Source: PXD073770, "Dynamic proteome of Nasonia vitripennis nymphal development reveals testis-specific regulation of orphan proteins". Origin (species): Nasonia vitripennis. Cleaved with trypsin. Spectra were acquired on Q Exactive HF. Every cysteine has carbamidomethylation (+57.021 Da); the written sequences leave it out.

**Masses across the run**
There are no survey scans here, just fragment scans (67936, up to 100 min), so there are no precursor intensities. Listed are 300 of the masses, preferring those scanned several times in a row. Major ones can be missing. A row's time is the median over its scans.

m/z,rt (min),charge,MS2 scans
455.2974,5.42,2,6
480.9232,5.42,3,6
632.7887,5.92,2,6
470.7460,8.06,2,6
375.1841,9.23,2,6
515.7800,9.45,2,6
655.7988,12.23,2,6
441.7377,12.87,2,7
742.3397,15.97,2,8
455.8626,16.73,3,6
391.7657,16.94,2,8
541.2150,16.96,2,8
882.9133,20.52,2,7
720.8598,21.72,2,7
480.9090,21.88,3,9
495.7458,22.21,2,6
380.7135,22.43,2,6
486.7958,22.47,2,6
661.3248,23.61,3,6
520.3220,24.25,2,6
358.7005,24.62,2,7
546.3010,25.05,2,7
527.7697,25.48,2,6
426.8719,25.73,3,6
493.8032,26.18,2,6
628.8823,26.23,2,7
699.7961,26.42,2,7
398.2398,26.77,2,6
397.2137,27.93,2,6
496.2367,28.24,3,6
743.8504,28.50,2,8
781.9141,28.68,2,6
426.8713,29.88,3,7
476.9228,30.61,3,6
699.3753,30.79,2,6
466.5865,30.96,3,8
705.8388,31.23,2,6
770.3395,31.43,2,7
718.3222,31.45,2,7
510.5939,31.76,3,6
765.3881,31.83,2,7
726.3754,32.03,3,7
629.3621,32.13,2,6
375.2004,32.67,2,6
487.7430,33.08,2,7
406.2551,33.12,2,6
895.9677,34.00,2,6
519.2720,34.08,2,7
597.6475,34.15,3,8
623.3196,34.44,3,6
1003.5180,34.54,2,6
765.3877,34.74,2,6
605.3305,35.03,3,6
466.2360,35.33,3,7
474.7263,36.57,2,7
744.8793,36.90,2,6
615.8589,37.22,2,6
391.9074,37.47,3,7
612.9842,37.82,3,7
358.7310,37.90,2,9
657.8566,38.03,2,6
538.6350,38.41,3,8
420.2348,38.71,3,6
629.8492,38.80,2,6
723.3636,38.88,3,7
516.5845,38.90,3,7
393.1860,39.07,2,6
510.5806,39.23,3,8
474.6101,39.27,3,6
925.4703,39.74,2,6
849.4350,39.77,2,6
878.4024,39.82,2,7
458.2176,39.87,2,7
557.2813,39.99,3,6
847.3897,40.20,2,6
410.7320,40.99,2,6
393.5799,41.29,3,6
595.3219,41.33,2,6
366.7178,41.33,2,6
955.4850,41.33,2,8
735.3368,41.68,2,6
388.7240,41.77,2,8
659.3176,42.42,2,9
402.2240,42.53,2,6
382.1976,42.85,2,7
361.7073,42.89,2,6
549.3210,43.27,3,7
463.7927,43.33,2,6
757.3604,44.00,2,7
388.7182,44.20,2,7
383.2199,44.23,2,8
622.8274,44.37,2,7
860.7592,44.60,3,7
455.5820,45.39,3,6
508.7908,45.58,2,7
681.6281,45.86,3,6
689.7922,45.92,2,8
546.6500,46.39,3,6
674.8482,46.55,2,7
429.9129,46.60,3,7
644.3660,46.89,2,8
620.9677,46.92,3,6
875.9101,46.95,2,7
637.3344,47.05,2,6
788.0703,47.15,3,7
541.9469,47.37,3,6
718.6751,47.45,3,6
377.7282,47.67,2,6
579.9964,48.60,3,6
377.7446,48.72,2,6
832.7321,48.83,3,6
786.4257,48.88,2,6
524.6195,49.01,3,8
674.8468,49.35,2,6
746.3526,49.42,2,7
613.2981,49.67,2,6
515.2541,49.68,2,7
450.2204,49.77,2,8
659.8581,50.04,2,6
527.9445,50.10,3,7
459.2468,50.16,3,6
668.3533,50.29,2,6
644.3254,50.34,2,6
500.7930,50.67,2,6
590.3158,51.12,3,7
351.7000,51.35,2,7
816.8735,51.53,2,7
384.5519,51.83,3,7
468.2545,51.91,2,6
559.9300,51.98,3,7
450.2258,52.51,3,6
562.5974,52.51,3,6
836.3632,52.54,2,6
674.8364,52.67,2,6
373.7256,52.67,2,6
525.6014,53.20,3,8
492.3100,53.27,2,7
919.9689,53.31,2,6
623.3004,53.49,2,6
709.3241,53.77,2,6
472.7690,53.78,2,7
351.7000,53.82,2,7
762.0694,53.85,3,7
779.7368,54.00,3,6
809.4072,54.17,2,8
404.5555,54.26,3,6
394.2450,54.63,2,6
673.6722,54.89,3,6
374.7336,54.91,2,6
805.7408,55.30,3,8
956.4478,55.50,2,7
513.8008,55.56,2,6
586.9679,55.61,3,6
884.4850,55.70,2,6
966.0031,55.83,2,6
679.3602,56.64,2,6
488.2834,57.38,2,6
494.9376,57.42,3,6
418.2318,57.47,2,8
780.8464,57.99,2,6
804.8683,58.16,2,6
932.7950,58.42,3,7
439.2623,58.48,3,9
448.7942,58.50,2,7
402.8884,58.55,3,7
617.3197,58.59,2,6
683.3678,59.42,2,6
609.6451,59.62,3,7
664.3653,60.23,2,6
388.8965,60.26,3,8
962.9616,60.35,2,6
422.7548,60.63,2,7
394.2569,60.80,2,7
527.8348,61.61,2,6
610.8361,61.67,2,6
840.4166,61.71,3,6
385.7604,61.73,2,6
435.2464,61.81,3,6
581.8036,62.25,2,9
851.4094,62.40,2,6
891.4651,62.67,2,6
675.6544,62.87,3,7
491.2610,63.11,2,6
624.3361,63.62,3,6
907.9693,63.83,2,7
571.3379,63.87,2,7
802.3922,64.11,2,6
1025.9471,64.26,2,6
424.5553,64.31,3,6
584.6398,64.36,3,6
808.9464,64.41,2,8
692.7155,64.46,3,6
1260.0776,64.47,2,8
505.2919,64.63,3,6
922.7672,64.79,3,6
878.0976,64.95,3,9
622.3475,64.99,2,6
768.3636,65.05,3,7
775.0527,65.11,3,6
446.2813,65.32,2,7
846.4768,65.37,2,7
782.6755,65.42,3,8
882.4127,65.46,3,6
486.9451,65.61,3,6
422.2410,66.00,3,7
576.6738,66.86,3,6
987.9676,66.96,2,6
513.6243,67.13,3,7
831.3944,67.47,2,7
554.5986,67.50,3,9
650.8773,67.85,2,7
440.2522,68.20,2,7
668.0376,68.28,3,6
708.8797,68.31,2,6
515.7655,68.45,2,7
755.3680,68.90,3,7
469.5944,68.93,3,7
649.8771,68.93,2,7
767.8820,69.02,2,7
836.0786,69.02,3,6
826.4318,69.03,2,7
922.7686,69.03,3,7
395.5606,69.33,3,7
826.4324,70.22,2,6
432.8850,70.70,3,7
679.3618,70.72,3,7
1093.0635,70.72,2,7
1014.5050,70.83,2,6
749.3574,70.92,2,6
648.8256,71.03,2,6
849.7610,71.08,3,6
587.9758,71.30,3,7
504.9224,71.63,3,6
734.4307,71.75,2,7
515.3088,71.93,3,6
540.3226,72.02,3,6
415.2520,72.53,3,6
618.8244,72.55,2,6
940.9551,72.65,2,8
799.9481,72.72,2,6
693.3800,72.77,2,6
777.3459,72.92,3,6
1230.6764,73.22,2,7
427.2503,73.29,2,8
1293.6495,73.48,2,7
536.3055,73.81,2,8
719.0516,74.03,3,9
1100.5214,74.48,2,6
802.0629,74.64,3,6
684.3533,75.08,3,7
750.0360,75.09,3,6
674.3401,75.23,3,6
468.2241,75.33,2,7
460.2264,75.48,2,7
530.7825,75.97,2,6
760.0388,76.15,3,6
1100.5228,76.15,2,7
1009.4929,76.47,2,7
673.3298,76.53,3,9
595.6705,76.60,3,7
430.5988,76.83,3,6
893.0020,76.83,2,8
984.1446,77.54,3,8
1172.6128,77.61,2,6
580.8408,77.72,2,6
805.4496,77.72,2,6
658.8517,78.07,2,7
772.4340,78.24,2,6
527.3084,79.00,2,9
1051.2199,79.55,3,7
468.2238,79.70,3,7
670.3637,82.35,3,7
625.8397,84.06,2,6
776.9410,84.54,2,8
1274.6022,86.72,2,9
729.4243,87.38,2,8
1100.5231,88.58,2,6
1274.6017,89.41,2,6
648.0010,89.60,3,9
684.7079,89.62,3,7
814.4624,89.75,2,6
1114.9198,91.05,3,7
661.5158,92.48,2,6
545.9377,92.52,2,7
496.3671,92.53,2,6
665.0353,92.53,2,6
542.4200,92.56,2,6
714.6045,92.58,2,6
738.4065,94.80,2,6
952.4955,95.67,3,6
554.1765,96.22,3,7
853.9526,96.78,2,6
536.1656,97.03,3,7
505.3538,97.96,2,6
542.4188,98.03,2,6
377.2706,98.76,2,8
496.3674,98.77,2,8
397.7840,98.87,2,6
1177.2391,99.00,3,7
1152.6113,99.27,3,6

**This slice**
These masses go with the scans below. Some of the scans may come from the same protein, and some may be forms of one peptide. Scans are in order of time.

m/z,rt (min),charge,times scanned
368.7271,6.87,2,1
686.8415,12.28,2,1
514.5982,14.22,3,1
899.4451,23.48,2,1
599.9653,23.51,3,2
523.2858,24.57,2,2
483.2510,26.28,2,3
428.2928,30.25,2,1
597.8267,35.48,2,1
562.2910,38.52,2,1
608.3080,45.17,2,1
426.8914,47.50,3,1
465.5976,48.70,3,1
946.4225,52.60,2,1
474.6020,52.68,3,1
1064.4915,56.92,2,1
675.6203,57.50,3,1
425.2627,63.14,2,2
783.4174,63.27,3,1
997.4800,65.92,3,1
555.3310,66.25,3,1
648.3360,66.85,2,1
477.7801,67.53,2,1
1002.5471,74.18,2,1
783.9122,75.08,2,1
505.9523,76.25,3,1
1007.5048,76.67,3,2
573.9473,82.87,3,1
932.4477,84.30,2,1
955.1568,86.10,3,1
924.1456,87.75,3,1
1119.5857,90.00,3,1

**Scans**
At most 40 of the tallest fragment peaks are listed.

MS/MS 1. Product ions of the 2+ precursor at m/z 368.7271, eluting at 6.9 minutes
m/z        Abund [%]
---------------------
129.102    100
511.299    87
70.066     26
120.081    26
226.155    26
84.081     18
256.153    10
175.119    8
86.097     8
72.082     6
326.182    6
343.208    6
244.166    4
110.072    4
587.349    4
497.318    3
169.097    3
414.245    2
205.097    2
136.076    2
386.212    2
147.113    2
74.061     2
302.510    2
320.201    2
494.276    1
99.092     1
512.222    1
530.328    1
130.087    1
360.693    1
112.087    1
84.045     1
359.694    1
Annotated peaks:
129.102  y1-H2O+
70.066  imm P
226.155  y2-H2O+
84.081  imm K-NH3
244.166  y2+
497.318  y4+
169.097  b2+
147.113  y1+
130.087  y1-NH3+
112.087  imm R-NH3
Ranking:
- APARPPK (0.65)
From: MAGUK p55 subfamily member 5 (A0A7M7QPV3), if the peptide is right

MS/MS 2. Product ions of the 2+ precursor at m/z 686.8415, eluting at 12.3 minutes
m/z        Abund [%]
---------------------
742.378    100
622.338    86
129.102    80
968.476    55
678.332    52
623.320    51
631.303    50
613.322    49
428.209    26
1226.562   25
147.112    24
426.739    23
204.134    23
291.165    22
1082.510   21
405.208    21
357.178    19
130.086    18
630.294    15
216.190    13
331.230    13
Annotated peaks:
129.102  y1-H2O+
631.303  y6+
1226.562  b11+
147.112  y1+
204.134  y2+
291.165  y3+
1082.510  b9+
405.208  y4+
130.086  y1-NH3+
630.294  y11++
Ranking:
- LVREDEPENSGK (0.99)
From: Putative sodium-coupled neutral amino acid transporter 11 (100121048, A0A7M7HBR5)

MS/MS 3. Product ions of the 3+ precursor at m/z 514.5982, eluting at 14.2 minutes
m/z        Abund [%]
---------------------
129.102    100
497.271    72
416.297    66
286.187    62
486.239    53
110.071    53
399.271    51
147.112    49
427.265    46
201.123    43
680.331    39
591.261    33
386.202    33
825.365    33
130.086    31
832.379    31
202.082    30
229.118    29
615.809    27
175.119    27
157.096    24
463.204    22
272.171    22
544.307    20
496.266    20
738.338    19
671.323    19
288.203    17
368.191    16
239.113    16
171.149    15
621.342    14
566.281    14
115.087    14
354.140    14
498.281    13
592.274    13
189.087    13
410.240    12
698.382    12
Annotated peaks:
129.102  y1-H2O+
110.071  imm H
147.112  y1+
130.086  y1-NH3+
544.307  y9++
621.342  y5+
354.140  b3+
189.087  a2+
Ranking:
- SEHTPQQLHSLHK (0.90)
From: MAGUK p55 subfamily member 5 (A0A7M7QPV3)

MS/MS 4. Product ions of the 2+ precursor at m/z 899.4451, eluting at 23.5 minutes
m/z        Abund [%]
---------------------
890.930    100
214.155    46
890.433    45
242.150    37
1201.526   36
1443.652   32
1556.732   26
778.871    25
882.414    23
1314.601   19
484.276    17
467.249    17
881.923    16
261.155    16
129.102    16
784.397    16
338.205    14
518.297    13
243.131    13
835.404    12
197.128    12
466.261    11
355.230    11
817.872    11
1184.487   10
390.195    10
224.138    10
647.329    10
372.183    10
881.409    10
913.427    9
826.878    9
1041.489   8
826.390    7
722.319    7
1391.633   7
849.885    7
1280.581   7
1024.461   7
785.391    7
Annotated peaks:
890.930  precursor-NH3++
214.155  a2+
890.433  precursor-H2O++
242.150  b2+
1201.526  y9+
1443.652  y11+
1556.732  y12+
778.871  y12++
1314.601  y10+
484.276  b4+
467.249  b4-NH3+
261.155  y2+
129.102  y1-H2O+
784.397  y6+
338.205  b3-NH3+
518.297  y4+
243.131  internal-IE
835.404  y13++
466.261  b4-H2O+
355.230  b3+
817.872  b13-NH3++
1184.487  y9-NH3+
390.195  y3+
224.138  b2-H2O+
647.329  y5+
372.183  y3-H2O+
913.427  y7+
1041.489  y8+
826.390  b13++
722.319  y11++
1280.581  b10+
1024.461  y8-NH3+
Ranking:
- QIIEICQEHEKENK (0.99)
From: RNA helicase (100121811, A0A7M7GAH5)

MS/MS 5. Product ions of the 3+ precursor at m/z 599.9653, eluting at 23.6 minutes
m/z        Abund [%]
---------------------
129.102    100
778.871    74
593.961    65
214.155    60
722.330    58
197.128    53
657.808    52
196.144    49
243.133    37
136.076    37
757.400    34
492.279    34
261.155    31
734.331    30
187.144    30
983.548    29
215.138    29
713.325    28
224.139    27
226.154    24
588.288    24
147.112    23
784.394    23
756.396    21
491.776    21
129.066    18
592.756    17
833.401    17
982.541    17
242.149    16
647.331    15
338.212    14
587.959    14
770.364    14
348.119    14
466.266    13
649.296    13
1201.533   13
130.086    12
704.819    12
Same neutral mass as scan 4, at another charge and at about the same time. Recurring here: scan 4's b2+, y2+, y5+, y6+, y9+, y11++ and y12++.
Annotated peaks:
129.102  y1-H2O+
778.871  y12++
593.961  precursor-H2O+++
214.155  a2+
722.330  y11++
657.808  y10++
243.133  internal-IE
261.155  y2+
215.138  internal-IE-CO
713.325  y11-H2O++
224.139  b2-H2O+
147.112  y1+
784.394  y6+
592.756  y9-NH3++
242.149  b2+
647.331  y5+
770.364  y12-NH3++
466.266  b4-H2O+
649.296  y10-NH3++
1201.533  y9+
130.086  y1-NH3+
Ranking:
- QIIEICQEHEKENK (0.99)
From: RNA helicase (100121811, A0A7M7GAH5)

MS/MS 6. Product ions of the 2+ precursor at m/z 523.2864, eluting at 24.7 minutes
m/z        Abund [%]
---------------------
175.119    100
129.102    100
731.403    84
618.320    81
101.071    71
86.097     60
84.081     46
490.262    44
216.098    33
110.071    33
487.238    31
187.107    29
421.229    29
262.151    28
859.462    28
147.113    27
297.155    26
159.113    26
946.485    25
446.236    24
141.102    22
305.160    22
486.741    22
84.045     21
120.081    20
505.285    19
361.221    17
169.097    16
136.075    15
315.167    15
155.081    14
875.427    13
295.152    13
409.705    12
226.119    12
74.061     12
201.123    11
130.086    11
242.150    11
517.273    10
Annotated peaks:
175.119  y1+
731.403  y6+
618.320  y5+
101.071  imm Q
86.097  imm L/I
490.262  y4+
216.098  internal-SQ
187.107  b2+
421.229  y7-H2O++
262.151  y2+
859.462  y7+
297.155  b3-H2O+
159.113  a2+
946.485  y8+
84.045  imm E-H2O
361.221  y3+
169.097  b2-H2O+
315.167  b3+
242.150  internal-QL
Ranking:
- VSQLQEVSR (0.99)
From: Dynein heavy chain, cytoplasmic (A0A7M7QMQ3)

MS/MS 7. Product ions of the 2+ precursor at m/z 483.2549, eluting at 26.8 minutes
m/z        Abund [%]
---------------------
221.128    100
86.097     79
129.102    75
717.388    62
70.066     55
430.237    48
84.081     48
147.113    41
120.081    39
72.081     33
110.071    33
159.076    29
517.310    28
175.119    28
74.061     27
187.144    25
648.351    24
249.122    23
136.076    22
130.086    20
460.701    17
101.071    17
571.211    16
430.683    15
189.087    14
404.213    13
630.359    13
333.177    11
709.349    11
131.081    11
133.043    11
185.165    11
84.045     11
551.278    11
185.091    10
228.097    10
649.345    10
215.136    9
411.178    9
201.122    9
Annotated peaks:
221.128  a2+
717.388  y7+
70.066  imm P
430.237  y4+
120.081  imm F
72.081  imm V
175.119  y1+
74.061  a1+
249.122  b2+
630.359  y6+
Ranking:
- TFSTVPASR (0.99)
From: Dynein heavy chain, cytoplasmic (A0A7M7QMQ3)

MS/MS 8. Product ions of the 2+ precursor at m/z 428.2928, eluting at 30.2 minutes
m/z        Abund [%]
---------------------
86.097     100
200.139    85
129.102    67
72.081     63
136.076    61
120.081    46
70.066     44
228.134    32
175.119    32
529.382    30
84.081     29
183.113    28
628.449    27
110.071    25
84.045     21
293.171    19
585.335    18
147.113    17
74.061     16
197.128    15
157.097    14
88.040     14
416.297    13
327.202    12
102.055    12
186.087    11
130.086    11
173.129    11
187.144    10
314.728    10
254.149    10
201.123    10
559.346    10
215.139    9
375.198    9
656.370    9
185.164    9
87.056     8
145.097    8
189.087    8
Annotated peaks:
86.097  imm L/I
200.139  a2+
72.081  imm V
228.134  b2+
175.119  y1+
529.382  y4+
84.081  imm K-NH3
628.449  y5+
416.297  y3+
327.202  b3+
314.728  y5++
87.056  a1+
Ranking:
- NLVILKR (0.35)
From: Dynein heavy chain, cytoplasmic (A0A7M7QMQ3), if the peptide is right

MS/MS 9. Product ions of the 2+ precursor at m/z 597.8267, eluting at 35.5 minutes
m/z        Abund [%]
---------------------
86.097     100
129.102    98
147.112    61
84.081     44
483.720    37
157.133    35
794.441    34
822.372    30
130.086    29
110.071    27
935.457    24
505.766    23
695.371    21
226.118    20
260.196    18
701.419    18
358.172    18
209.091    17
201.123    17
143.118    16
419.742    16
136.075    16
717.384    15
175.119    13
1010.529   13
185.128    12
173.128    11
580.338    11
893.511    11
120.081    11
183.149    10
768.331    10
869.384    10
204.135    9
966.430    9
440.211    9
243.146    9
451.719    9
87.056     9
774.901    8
Annotated peaks:
86.097  imm L/I
129.102  y1-H2O+
147.112  y1+
84.081  imm K-NH3
157.133  a2+
822.372  b9+
130.086  y1-NH3+
110.071  imm H
935.457  b10+
505.766  y10++
260.196  y2+
701.419  y7+
419.742  y8++
1010.529  y10+
185.128  b2+
Ranking:
- AIGDHGAAEILK (0.99)
From: Methylthioribose-1-phosphate isomerase (100114382, A0A7M7G608)

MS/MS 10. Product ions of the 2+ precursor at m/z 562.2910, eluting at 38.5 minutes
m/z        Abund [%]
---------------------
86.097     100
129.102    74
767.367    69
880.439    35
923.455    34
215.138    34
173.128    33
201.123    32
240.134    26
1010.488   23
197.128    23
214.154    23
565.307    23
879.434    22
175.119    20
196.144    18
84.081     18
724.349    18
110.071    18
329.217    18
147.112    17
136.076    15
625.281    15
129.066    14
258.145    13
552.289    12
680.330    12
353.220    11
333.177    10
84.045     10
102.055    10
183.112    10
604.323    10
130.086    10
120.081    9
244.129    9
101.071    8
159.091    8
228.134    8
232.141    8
Annotated peaks:
86.097  imm L/I
767.367  y6+
923.455  y8+
173.128  a2+
201.123  b2+
240.134  b3-H2O+
1010.488  y9+
565.307  y4+
175.119  y1+
136.076  imm Y
258.145  b3+
680.330  y5+
84.045  imm Q-NH3
183.112  b2-H2O+
244.129  internal-SGV
101.071  imm Q
228.134  internal-VQ
Ranking:
- LSGVSDYVQR (0.99)
From: Dynein heavy chain, cytoplasmic (A0A7M7QMQ3)

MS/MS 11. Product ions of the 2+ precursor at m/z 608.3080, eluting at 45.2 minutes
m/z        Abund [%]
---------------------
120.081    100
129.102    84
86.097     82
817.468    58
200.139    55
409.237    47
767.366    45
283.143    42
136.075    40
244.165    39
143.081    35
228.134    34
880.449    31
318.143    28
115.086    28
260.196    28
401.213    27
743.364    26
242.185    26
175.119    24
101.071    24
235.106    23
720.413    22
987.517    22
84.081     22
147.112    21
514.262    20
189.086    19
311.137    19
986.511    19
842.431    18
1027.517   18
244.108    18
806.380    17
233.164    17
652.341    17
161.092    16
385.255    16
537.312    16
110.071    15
Annotated peaks:
120.081  imm F
129.102  y1-H2O+
86.097  imm L/I
767.366  y6+
880.449  y7+
318.143  b3-H2O+
84.081  imm K-NH3
147.112  y1+
514.262  y8++
189.086  b2+
1027.517  y8+
652.341  y5+
161.092  a2+
537.312  y4+
Ranking:
- TSFLDDSFRK (0.90)
From: Dynein heavy chain, cytoplasmic (A0A7M7QMQ3)

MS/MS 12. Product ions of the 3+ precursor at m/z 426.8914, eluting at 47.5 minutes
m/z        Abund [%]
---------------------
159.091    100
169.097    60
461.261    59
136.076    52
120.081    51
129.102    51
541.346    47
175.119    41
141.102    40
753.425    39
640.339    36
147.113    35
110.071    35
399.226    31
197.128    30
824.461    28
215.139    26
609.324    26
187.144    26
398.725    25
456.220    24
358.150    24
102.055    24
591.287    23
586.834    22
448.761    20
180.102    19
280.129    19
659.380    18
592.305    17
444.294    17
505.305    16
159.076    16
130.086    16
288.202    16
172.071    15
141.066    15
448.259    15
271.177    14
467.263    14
Annotated peaks:
159.091  imm W
461.261  y9++
129.102  y1-H2O+
753.425  y7+
640.339  y6+
147.113  y1+
110.071  imm H
824.461  y8+
456.220  y4+
358.150  b3+
130.086  y1-NH3+
172.071  b2+
Ranking:
- NGWPAIAIHGDK (0.99)
From: RNA helicase (100121811, A0A7M7GAH5)

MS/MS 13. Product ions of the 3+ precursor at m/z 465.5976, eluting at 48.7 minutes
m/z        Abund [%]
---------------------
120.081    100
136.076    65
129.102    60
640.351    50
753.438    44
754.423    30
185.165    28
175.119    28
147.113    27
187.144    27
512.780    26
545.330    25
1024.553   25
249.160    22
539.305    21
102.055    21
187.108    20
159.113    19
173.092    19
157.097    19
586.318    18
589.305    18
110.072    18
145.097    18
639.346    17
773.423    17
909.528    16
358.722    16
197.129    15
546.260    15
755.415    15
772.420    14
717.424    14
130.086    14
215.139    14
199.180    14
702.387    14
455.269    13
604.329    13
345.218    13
Annotated peaks:
129.102  a2+
640.351  y5+
753.438  y6+
175.119  y1+
512.780  y9++
1024.553  y9+
539.305  y4+
157.097  b2+
110.072  imm H
639.346  y12-H2O++
909.528  y8+
455.269  y8++
Ranking:
- VGTIDGVITHNLR (0.99)
From: PDZ domain-containing protein (100121317, A0A7M7IKF6)

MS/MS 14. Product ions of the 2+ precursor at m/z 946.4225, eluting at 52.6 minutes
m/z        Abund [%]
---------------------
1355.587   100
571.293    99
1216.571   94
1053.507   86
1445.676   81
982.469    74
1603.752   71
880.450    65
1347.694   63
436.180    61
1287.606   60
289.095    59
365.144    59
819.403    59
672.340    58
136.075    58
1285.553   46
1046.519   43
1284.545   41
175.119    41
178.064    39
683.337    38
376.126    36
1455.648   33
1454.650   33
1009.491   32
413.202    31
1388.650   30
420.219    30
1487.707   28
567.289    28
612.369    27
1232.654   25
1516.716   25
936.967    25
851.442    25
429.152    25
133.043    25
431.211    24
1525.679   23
Annotated peaks:
571.293  y5+
1216.571  y10+
1053.507  y9+
1445.676  y13+
982.469  y8+
1603.752  y15+
1287.606  y11+
289.095  b2+
819.403  y7+
672.340  y6+
136.075  imm Y
175.119  y1+
376.126  b3+
1388.650  y12+
1516.716  y14+
429.152  b4-H2O+
133.043  a1+
Ranking:
- CQSAGTAYAYFTPNNAR (0.99)
From: RNA helicase (100121811, A0A7M7GAH5)
Likely interfering peptide: NSYAVACDEPYSLGTSR/2 at m/z 945.42, with b3+ 365.144, y4+ 420.219, b4+ 436.180, y8+ 880.450, y9+ 1009.491, y11+ 1284.545, y12+ 1355.587, y13+ 1454.650

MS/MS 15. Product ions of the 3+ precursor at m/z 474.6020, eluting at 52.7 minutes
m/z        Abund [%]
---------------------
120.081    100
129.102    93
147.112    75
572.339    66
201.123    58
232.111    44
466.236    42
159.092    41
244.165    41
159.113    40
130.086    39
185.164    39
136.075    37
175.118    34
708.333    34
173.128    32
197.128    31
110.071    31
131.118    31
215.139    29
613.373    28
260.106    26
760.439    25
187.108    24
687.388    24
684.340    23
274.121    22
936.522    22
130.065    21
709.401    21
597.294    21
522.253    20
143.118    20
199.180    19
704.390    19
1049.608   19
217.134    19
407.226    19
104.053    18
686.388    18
Annotated peaks:
129.102  y1-H2O+
147.112  y1+
572.339  y5+
130.086  y1-NH3+
110.071  imm H
274.121  b2+
936.522  y8+
709.401  y6+
1049.608  y9+
Ranking:
- ICVLNLHPQSLK (0.99)
From: MAGUK p55 subfamily member 5 (A0A7M7QPV3)

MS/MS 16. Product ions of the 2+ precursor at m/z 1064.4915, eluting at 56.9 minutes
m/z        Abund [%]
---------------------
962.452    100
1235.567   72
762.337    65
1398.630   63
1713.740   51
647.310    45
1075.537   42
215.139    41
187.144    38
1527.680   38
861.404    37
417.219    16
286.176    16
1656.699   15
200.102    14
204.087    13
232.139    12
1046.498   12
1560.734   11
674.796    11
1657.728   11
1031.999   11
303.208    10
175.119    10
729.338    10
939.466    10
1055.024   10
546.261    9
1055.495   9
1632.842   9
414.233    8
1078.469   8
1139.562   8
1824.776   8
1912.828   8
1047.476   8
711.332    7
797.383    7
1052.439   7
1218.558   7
Annotated peaks: -
Ranking: not identified
Several fragments fit a peptide of similar m/z: TLAQGEEYCITVDTENAGR/2 at m/z 1063.99, with y1+ 175.119, b2+ 215.139, y2+ 232.139, b3+ 286.176, b4+ 414.233, y4+ 417.219, y5+ 546.261, y6+ 647.310, b7+ 729.338, y7+ 762.337, y8+ 861.404, y9+ 962.452, b9+ 1052.439, y10+ 1075.537, y11+ 1235.567, y12+ 1398.630, y13+ 1527.680, y15+ 1713.740, y17+ 1912.828

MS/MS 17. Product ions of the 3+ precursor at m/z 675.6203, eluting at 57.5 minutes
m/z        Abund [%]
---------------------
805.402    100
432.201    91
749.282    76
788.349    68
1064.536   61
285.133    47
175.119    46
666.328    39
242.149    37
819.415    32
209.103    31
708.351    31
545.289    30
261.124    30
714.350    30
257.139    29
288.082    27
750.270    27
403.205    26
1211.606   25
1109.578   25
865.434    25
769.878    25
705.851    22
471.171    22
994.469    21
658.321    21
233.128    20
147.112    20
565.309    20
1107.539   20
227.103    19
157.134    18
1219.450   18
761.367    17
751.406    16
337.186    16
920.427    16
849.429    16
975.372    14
Annotated peaks:
805.402  y6+
432.201  y3+
749.282  b6+
175.119  y1+
209.103  b2+
708.351  y5+
545.289  y4+
403.205  y6++
471.171  internal-DPEE
1219.450  b10+
920.427  y7+
Ranking:
- AHFDYDPEEDPYIPCR with an M+1 precursor (0.99)
From: MAGUK p55 subfamily member 5 (A0A7M7QPV3)

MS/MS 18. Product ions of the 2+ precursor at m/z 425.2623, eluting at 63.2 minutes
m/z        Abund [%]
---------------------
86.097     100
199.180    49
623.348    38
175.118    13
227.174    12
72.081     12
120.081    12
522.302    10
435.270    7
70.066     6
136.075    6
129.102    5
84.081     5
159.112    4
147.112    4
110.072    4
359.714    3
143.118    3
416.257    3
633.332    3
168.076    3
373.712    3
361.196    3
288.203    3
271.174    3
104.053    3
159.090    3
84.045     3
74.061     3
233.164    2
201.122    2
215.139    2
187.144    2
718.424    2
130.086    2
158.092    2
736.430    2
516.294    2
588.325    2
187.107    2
Annotated peaks:
86.097  imm L/I
199.180  a2+
623.348  y5+
175.118  y1+
227.174  b2+
120.081  imm F
522.302  y4+
435.270  y3+
359.714  y6-H2O++
416.257  precursor-H2O++
288.203  y2+
271.174  y2-NH3+
74.061  imm T
215.139  internal-LT
187.144  internal-LT-CO
718.424  y6-H2O+
158.092  y1-NH3+
736.430  y6+
Ranking:
- LLTSFLR (0.99)
From: Dynein heavy chain, cytoplasmic (A0A7M7QMQ3)

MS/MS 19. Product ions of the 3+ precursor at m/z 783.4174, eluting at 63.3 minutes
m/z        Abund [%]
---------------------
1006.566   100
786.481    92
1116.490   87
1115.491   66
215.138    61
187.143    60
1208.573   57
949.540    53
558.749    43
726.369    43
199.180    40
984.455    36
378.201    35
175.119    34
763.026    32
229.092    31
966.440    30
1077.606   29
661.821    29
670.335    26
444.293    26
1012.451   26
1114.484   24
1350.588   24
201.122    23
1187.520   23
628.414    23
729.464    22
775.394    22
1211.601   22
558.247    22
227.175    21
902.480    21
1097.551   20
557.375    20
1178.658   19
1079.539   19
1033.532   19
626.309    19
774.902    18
Annotated peaks:
1006.566  y10+
786.481  y8+
215.138  internal-IT
187.143  internal-IT-CO
949.540  y9+
199.180  a2+
984.455  b9+
175.119  y1+
966.440  b9-H2O+
1077.606  y11+
661.821  b13-H2O++
444.293  y4+
201.122  internal-SL
628.414  y6+
729.464  y7+
227.175  b2+
1097.551  b10+
557.375  y5+
1178.658  y12+
1079.539  b10-H2O+
626.309  b12-H2O++
Ranking:
- IITHCNTGSLATAGYGTALGVIR with an M+2 precursor (0.99)
From: Methylthioribose-1-phosphate isomerase (100114382, A0A7M7G608)

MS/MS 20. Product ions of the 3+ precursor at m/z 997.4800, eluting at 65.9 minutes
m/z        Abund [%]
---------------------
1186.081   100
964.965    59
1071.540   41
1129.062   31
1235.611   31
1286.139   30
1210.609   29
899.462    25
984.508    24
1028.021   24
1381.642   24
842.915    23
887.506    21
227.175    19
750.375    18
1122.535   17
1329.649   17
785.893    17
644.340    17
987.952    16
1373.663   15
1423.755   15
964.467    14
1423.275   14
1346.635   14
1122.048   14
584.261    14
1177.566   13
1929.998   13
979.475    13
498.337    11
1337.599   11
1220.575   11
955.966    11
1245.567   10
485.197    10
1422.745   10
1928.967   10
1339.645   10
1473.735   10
Annotated peaks:
1186.081  y21++
1071.540  y19++
1129.062  y20++
1235.611  y22++
1286.139  y23++
899.462  y15++
984.508  y17++
1028.021  y18++
842.915  y14++
887.506  y7+
227.175  internal-IL
750.375  y12++
1329.649  y24++
785.893  y13++
644.340  y10++
1177.566  y21-NH3++
498.337  y4+
Ranking:
- GSTSSTVNDSSGILNAPDERDYPEPILR (0.99)
From: MAGUK p55 subfamily member 5 (A0A7M7QPV3)

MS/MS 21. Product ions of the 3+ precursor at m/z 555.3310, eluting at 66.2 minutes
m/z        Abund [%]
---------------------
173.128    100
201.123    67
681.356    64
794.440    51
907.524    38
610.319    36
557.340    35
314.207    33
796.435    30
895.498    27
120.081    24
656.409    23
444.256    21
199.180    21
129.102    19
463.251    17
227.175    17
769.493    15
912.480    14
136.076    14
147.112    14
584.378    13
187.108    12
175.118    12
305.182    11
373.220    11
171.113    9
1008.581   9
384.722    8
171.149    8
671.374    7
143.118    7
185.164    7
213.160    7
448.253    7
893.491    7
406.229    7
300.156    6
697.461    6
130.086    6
Annotated peaks:
173.128  a2+
201.123  b2+
557.340  y5+
796.435  b8+
895.498  b9+
656.409  y6+
444.256  y4+
769.493  y7+
175.118  y1+
373.220  y3+
1008.581  b10+
185.164  internal-IV-CO
213.160  internal-IV
448.253  b9++
Ranking:
- LSRGDGPIVLVLAPTR (0.99)
From: RNA helicase (100121811, A0A7M7GAH5)

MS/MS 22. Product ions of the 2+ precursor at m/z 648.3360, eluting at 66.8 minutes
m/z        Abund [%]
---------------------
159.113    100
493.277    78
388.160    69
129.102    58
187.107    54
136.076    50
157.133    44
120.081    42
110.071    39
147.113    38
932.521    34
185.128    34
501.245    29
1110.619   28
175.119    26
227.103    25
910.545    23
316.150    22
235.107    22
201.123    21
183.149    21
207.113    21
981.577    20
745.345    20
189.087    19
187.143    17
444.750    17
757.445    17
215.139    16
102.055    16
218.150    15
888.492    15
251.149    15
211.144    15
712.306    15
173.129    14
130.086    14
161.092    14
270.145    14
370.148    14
Annotated peaks:
136.076  imm Y
120.081  imm F
932.521  y8+
175.119  y1+
235.107  b2+
207.113  a2+
102.055  imm E
Ranking:
- YAEPIETVFAR (0.90)
From: Unc-13 (A0A7M7T8Q4)
Likely interfering peptide: SVEAFVEFIKK/2 at m/z 648.86, with y1+ 147.113, b2+ 187.107, b3+ 316.150, y7+ 910.545, y8+ 981.577, y9+ 1110.619

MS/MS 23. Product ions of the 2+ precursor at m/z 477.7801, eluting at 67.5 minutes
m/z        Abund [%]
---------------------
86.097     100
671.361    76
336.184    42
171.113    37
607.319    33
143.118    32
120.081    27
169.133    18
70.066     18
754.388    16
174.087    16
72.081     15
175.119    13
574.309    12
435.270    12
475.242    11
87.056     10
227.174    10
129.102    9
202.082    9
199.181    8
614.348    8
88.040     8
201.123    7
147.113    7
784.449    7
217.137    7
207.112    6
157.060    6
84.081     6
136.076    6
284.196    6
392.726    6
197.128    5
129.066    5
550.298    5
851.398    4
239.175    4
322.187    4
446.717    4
Annotated peaks:
86.097  imm L/I
671.361  y5+
336.184  y5++
171.113  b2+
143.118  a2+
169.133  internal-PV-CO
70.066  imm P
72.081  imm V
175.119  y1+
574.309  y4+
475.242  y3+
87.056  imm N
227.174  internal-IL
199.181  internal-IL-CO
784.449  y6+
284.196  b3+
392.726  y6++
197.128  internal-PV
Ranking:
- GILPVNWR (0.99)
From: Dynein heavy chain, cytoplasmic (A0A7M7QMQ3)
Likely interfering peptide: NSFGDLFR/2 at m/z 478.24, with b2+ 202.082, y2+ 322.187, y3+ 435.270, y4+ 550.298, y5+ 607.319, y6+ 754.388

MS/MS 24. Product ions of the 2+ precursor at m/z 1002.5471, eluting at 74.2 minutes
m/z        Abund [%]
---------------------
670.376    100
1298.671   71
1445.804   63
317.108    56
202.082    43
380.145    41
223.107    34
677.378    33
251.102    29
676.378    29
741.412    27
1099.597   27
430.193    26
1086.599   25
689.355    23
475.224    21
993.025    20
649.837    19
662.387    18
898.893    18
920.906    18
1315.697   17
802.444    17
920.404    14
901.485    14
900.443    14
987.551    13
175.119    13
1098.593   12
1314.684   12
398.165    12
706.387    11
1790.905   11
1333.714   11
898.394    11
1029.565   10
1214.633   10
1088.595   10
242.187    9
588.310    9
Annotated peaks:
670.376  y6+
1445.804  y13+
317.108  b3+
202.082  b2+
741.412  y7+
430.193  b4+
1315.697  b12-H2O+
900.443  b8-NH3+
987.551  y9+
1333.714  b12+
242.187  internal-LK
Ranking:
- NSDLKPYVVFVAPPSLEK with an M+1 precursor (0.90)
From: MAGUK p55 subfamily member 5 (A0A7M7QPV3)

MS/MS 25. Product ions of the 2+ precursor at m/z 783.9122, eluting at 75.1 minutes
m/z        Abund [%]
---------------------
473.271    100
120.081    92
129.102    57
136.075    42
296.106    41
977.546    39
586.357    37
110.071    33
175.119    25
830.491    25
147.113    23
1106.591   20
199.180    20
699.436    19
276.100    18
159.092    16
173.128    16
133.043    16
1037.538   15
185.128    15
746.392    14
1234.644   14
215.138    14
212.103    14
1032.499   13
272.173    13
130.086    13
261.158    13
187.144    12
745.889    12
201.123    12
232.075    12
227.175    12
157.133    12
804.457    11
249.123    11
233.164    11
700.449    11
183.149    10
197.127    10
Annotated peaks: -
Ranking: no peptide assigned
Several fragments fit a peptide of similar m/z: LAM(ox)QEFMILPTGAK/2 at m/z 783.41, with y1+ 147.113, b2+ 185.128, y5+ 473.271, y6+ 586.357, y7+ 699.436, y9+ 977.546, y10+ 1106.591, y11+ 1234.644

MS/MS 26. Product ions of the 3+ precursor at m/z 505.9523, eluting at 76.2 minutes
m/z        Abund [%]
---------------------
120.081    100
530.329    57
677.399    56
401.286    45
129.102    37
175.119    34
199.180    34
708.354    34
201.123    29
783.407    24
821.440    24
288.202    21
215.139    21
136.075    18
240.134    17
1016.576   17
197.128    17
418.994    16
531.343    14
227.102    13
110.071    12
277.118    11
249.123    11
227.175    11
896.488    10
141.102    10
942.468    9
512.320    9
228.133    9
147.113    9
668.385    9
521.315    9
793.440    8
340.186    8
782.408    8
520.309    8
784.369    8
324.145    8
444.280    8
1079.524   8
Annotated peaks:
120.081  imm F
530.329  y4+
677.399  y5+
401.286  y3+
175.119  y1+
199.180  internal-LI-CO
708.354  b6-H2O+
821.440  b7-H2O+
288.202  y2+
215.139  a2+
1016.576  y8+
227.102  internal-PE
277.118  internal-FE
249.123  internal-FE-CO
227.175  internal-LI
512.320  y4-H2O+
340.186  internal-PEI
Ranking:
- ELEKPEIFELIR (0.99)
From: Unc-13 (A0A7M7T8Q4)

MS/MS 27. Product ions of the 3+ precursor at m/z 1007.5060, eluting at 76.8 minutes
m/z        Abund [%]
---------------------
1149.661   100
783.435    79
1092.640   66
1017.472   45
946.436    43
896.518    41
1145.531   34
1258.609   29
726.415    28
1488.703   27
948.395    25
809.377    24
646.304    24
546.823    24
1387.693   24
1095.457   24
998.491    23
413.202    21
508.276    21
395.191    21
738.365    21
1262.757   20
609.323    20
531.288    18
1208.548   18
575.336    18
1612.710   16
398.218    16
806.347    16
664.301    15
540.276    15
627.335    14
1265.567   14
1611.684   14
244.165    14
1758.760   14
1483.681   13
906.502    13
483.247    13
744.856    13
Annotated peaks: -
Ranking: no confident match

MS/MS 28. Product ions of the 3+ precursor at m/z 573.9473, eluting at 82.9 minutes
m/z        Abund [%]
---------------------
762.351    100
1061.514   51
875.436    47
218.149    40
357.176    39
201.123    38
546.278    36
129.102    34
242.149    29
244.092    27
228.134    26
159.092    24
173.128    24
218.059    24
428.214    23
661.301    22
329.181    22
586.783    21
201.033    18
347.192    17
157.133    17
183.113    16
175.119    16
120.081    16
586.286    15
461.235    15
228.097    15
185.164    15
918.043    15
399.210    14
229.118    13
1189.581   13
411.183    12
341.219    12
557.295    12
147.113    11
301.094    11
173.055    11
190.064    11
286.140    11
Annotated peaks:
762.351  y6+
1061.514  y8+
875.436  y7+
201.123  internal-TV
546.278  y4+
242.149  internal-IQ
159.092  imm W
173.128  internal-TV-CO
218.059  b2+
661.301  y5+
586.783  y9-NH3++
183.113  internal-TV-H2O
175.119  y1+
120.081  imm F
586.286  y9-H2O++
399.210  y3+
1189.581  y9+
341.219  internal-VIQ
301.094  b3-H2O+
190.064  a2+
Ranking:
- GCTVIQWITDFSHR (0.99)
From: Dynein heavy chain, cytoplasmic (A0A7M7QMQ3)

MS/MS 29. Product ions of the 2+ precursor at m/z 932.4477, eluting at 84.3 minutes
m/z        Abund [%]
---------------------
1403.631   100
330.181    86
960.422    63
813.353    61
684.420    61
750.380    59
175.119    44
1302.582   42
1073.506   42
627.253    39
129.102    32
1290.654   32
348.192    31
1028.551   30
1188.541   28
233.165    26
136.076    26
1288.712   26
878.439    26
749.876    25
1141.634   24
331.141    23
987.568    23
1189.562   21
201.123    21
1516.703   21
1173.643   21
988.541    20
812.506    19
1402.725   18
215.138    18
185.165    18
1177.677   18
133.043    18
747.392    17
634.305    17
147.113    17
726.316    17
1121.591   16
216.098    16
Annotated peaks:
1403.631  y11+
330.181  b3-H2O+
960.422  y7+
813.353  y6+
175.119  y1+
1302.582  y10+
1073.506  y8+
627.253  y4+
348.192  b3+
1188.541  y9+
136.076  imm Y
201.123  b2+
1516.703  y12+
215.138  internal-IT
133.043  imm C(cam)
726.316  y5+
216.098  internal-TN
Ranking:
- LSFITNDLFSVCYER (0.99)
From: Dynein heavy chain, cytoplasmic (A0A7M7QMQ3)

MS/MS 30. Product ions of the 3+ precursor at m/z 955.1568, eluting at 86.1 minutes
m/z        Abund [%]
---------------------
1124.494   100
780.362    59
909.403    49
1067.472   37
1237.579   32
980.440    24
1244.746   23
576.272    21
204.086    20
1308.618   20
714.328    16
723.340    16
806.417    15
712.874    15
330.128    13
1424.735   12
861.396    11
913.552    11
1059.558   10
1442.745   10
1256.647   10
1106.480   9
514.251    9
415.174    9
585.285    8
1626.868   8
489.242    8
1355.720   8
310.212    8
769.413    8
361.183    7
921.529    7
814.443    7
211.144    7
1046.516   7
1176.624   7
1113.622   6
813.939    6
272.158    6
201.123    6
Annotated peaks:
1124.494  y11+
780.362  y7+
909.403  y8+
1067.472  y10+
1237.579  y12+
980.440  y9+
576.272  y5+
1308.618  y13+
714.328  b7+
723.340  y6+
712.874  b14-H2O++
330.128  b3+
1424.735  b14-H2O+
861.396  b8+
1442.745  b14+
1256.647  b12+
1106.480  y11-H2O+
514.251  b5+
585.285  b6+
1626.868  b16+
489.242  y4+
1355.720  b13+
310.212  internal-PIV
769.413  b15-H2O++
361.183  y3+
814.443  b16++ iso1
211.144  internal-PI
1046.516  b10+
813.939  b16++
272.158  internal-SIA
201.123  internal-SI
Ranking:
- VDDLAAEFGKPIVSIAIGSAEGFSQADR (0.99)
From: Dynein heavy chain, cytoplasmic (A0A7M7QMQ3)

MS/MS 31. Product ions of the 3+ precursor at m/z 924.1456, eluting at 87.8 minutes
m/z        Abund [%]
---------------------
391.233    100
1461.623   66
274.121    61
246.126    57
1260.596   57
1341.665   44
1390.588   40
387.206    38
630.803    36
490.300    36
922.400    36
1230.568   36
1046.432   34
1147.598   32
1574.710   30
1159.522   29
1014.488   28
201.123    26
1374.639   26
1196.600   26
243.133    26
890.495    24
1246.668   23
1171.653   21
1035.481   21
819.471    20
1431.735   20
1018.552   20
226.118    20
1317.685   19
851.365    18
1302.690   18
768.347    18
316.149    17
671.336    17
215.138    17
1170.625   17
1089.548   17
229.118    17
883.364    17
Annotated peaks:
1260.596  y11+
630.803  y11++
922.400  y8+
1374.639  y12+
1196.600  y11-CH4SO+
243.133  b2+
1035.481  y9+
851.365  y7+
215.138  a2+
Ranking:
- ELISVLEEAGQIINPQLAEM(ox)ANSQR with an M+1 precursor (0.90)
From: RNA helicase (100121811, A0A7M7GAH5)

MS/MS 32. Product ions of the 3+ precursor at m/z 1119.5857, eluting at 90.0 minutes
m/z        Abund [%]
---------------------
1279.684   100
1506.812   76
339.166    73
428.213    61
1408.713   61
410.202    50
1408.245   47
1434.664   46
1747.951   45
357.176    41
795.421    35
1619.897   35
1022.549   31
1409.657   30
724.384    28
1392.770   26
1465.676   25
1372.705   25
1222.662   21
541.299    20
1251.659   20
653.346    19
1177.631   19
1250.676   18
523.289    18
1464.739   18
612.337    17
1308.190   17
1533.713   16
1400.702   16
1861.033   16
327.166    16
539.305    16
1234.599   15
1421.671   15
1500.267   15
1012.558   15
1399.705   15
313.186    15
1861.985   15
Annotated peaks:
1279.684  y12+
1506.812  y14+
339.166  b3-H2O+
428.213  b4+
410.202  b4-H2O+
1747.951  y16+
357.176  b3+
795.421  y7+
1619.897  y15+
1022.549  y9+
724.384  y6+
1392.770  y13+
1372.705  y24++
1222.662  y11+
541.299  b5+
653.346  y5+
1250.676  y22++
523.289  b5-H2O+
612.337  b6+
1308.190  y23++
1861.033  y17+
539.305  y4+
1500.267  y27++
1012.558  y18++
1399.705  y25-NH3++
313.186  internal-QAL
Ranking:
- EVQALAEDFLTDYIQINIGSLNLAANHNIR with an M+1 precursor (0.99)
From: RNA helicase (100121811, A0A7M7GAH5)

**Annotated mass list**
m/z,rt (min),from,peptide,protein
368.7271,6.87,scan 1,APARPPK (uncertain),"MAGUK p55 subfamily member 5 (A0A7M7QPV3), if the peptide is right"
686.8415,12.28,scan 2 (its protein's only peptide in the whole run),LVREDEPENSGK,Putative sodium-coupled neutral amino acid transporter 11 (A0A7M7HBR5) (rests on one peptide)
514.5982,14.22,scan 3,SEHTPQQLHSLHK,MAGUK p55 subfamily member 5 (A0A7M7QPV3)
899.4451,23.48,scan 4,QIIEICQEHEKENK,RNA helicase (A0A7M7GAH5)
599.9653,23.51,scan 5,QIIEICQEHEKENK,RNA helicase (A0A7M7GAH5)
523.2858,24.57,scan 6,VSQLQEVSR,"Dynein heavy chain, cytoplasmic (A0A7M7QMQ3)"
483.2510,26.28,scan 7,TFSTVPASR,"Dynein heavy chain, cytoplasmic (A0A7M7QMQ3)"
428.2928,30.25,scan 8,NLVILKR (only a guess),"Dynein heavy chain, cytoplasmic (A0A7M7QMQ3), if the peptide is right"
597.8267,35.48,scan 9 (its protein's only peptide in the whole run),AIGDHGAAEILK,Methylthioribose-1-phosphate isomerase (A0A7M7G608) (rests on one peptide)
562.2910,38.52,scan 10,LSGVSDYVQR,"Dynein heavy chain, cytoplasmic (A0A7M7QMQ3)"
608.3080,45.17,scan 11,TSFLDDSFRK,"Dynein heavy chain, cytoplasmic (A0A7M7QMQ3)"
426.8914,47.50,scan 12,NGWPAIAIHGDK,RNA helicase (A0A7M7GAH5)
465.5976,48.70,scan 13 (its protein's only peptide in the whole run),VGTIDGVITHNLR,PDZ domain-containing protein (A0A7M7IKF6) (rests on one peptide)
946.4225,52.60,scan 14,CQSAGTAYAYFTPNNAR,RNA helicase (A0A7M7GAH5)
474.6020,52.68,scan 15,ICVLNLHPQSLK,MAGUK p55 subfamily member 5 (A0A7M7QPV3)
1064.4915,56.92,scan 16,unassigned,-
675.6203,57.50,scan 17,AHFDYDPEEDPYIPCR with an M+1 precursor,MAGUK p55 subfamily member 5 (A0A7M7QPV3)
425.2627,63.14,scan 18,LLTSFLR,"Dynein heavy chain, cytoplasmic (A0A7M7QMQ3)"
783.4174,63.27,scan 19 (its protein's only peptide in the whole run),IITHCNTGSLATAGYGTALGVIR with an M+2 precursor,Methylthioribose-1-phosphate isomerase (A0A7M7G608) (rests on one peptide)
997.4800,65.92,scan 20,GSTSSTVNDSSGILNAPDERDYPEPILR,MAGUK p55 subfamily member 5 (A0A7M7QPV3)
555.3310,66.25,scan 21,LSRGDGPIVLVLAPTR,RNA helicase (A0A7M7GAH5)
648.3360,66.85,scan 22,YAEPIETVFAR,Unc-13 (A0A7M7T8Q4)
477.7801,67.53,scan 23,GILPVNWR,"Dynein heavy chain, cytoplasmic (A0A7M7QMQ3)"
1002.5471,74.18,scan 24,NSDLKPYVVFVAPPSLEK with an M+1 precursor,MAGUK p55 subfamily member 5 (A0A7M7QPV3)
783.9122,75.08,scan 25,unassigned,-
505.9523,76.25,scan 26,ELEKPEIFELIR,Unc-13 (A0A7M7T8Q4)
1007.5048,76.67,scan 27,unassigned,-
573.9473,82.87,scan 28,GCTVIQWITDFSHR,"Dynein heavy chain, cytoplasmic (A0A7M7QMQ3)"
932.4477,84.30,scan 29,LSFITNDLFSVCYER,"Dynein heavy chain, cytoplasmic (A0A7M7QMQ3)"
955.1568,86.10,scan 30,VDDLAAEFGKPIVSIAIGSAEGFSQADR,"Dynein heavy chain, cytoplasmic (A0A7M7QMQ3)"
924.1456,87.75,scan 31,ELISVLEEAGQIINPQLAEM(ox)ANSQR with an M+1 precursor,RNA helicase (A0A7M7GAH5)
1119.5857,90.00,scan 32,EVQALAEDFLTDYIQINIGSLNLAANHNIR with an M+1 precursor,RNA helicase (A0A7M7GAH5)

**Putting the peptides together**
- Scans 3, 15, 17, 20 and 24: 5 peptides of MAGUK p55 subfamily member 5 (A0A7M7QPV3). These scans cover residues 242-269, 1100-1112, 1461-1476, 1695-1706 and 1710-1727 of its 1798 residues. Scan 1 may belong here too.
- Scans 4, 5, 12, 14, 21, 31 and 32: 6 peptides of RNA helicase (100121811, A0A7M7GAH5). These scans cover residues 181-196, 304-347, 383-394, 454-470 and 474-498 of its 777 residues.
- Scans 6, 7, 10, 11, 18, 23, 28, 29 and 30: 9 peptides of Dynein heavy chain, cytoplasmic (A0A7M7QMQ3). These scans cover residues 3608-3617, 3842-3866, 4051-4078, 4156-4164, 4260-4266, 4459-4466 and 4473-4495 of its 4650 residues. Scan 8 may belong here too.
- Scans 9 and 19: 2 peptides of Methylthioribose-1-phosphate isomerase (100114382, A0A7M7G608). These scans cover residues 140-151 and 161-183 of its 350 residues.
- Scans 22 and 26: 2 peptides of Unc-13 (A0A7M7T8Q4). These scans cover residues 1553-1563 and 1930-1941 of its 2635 residues.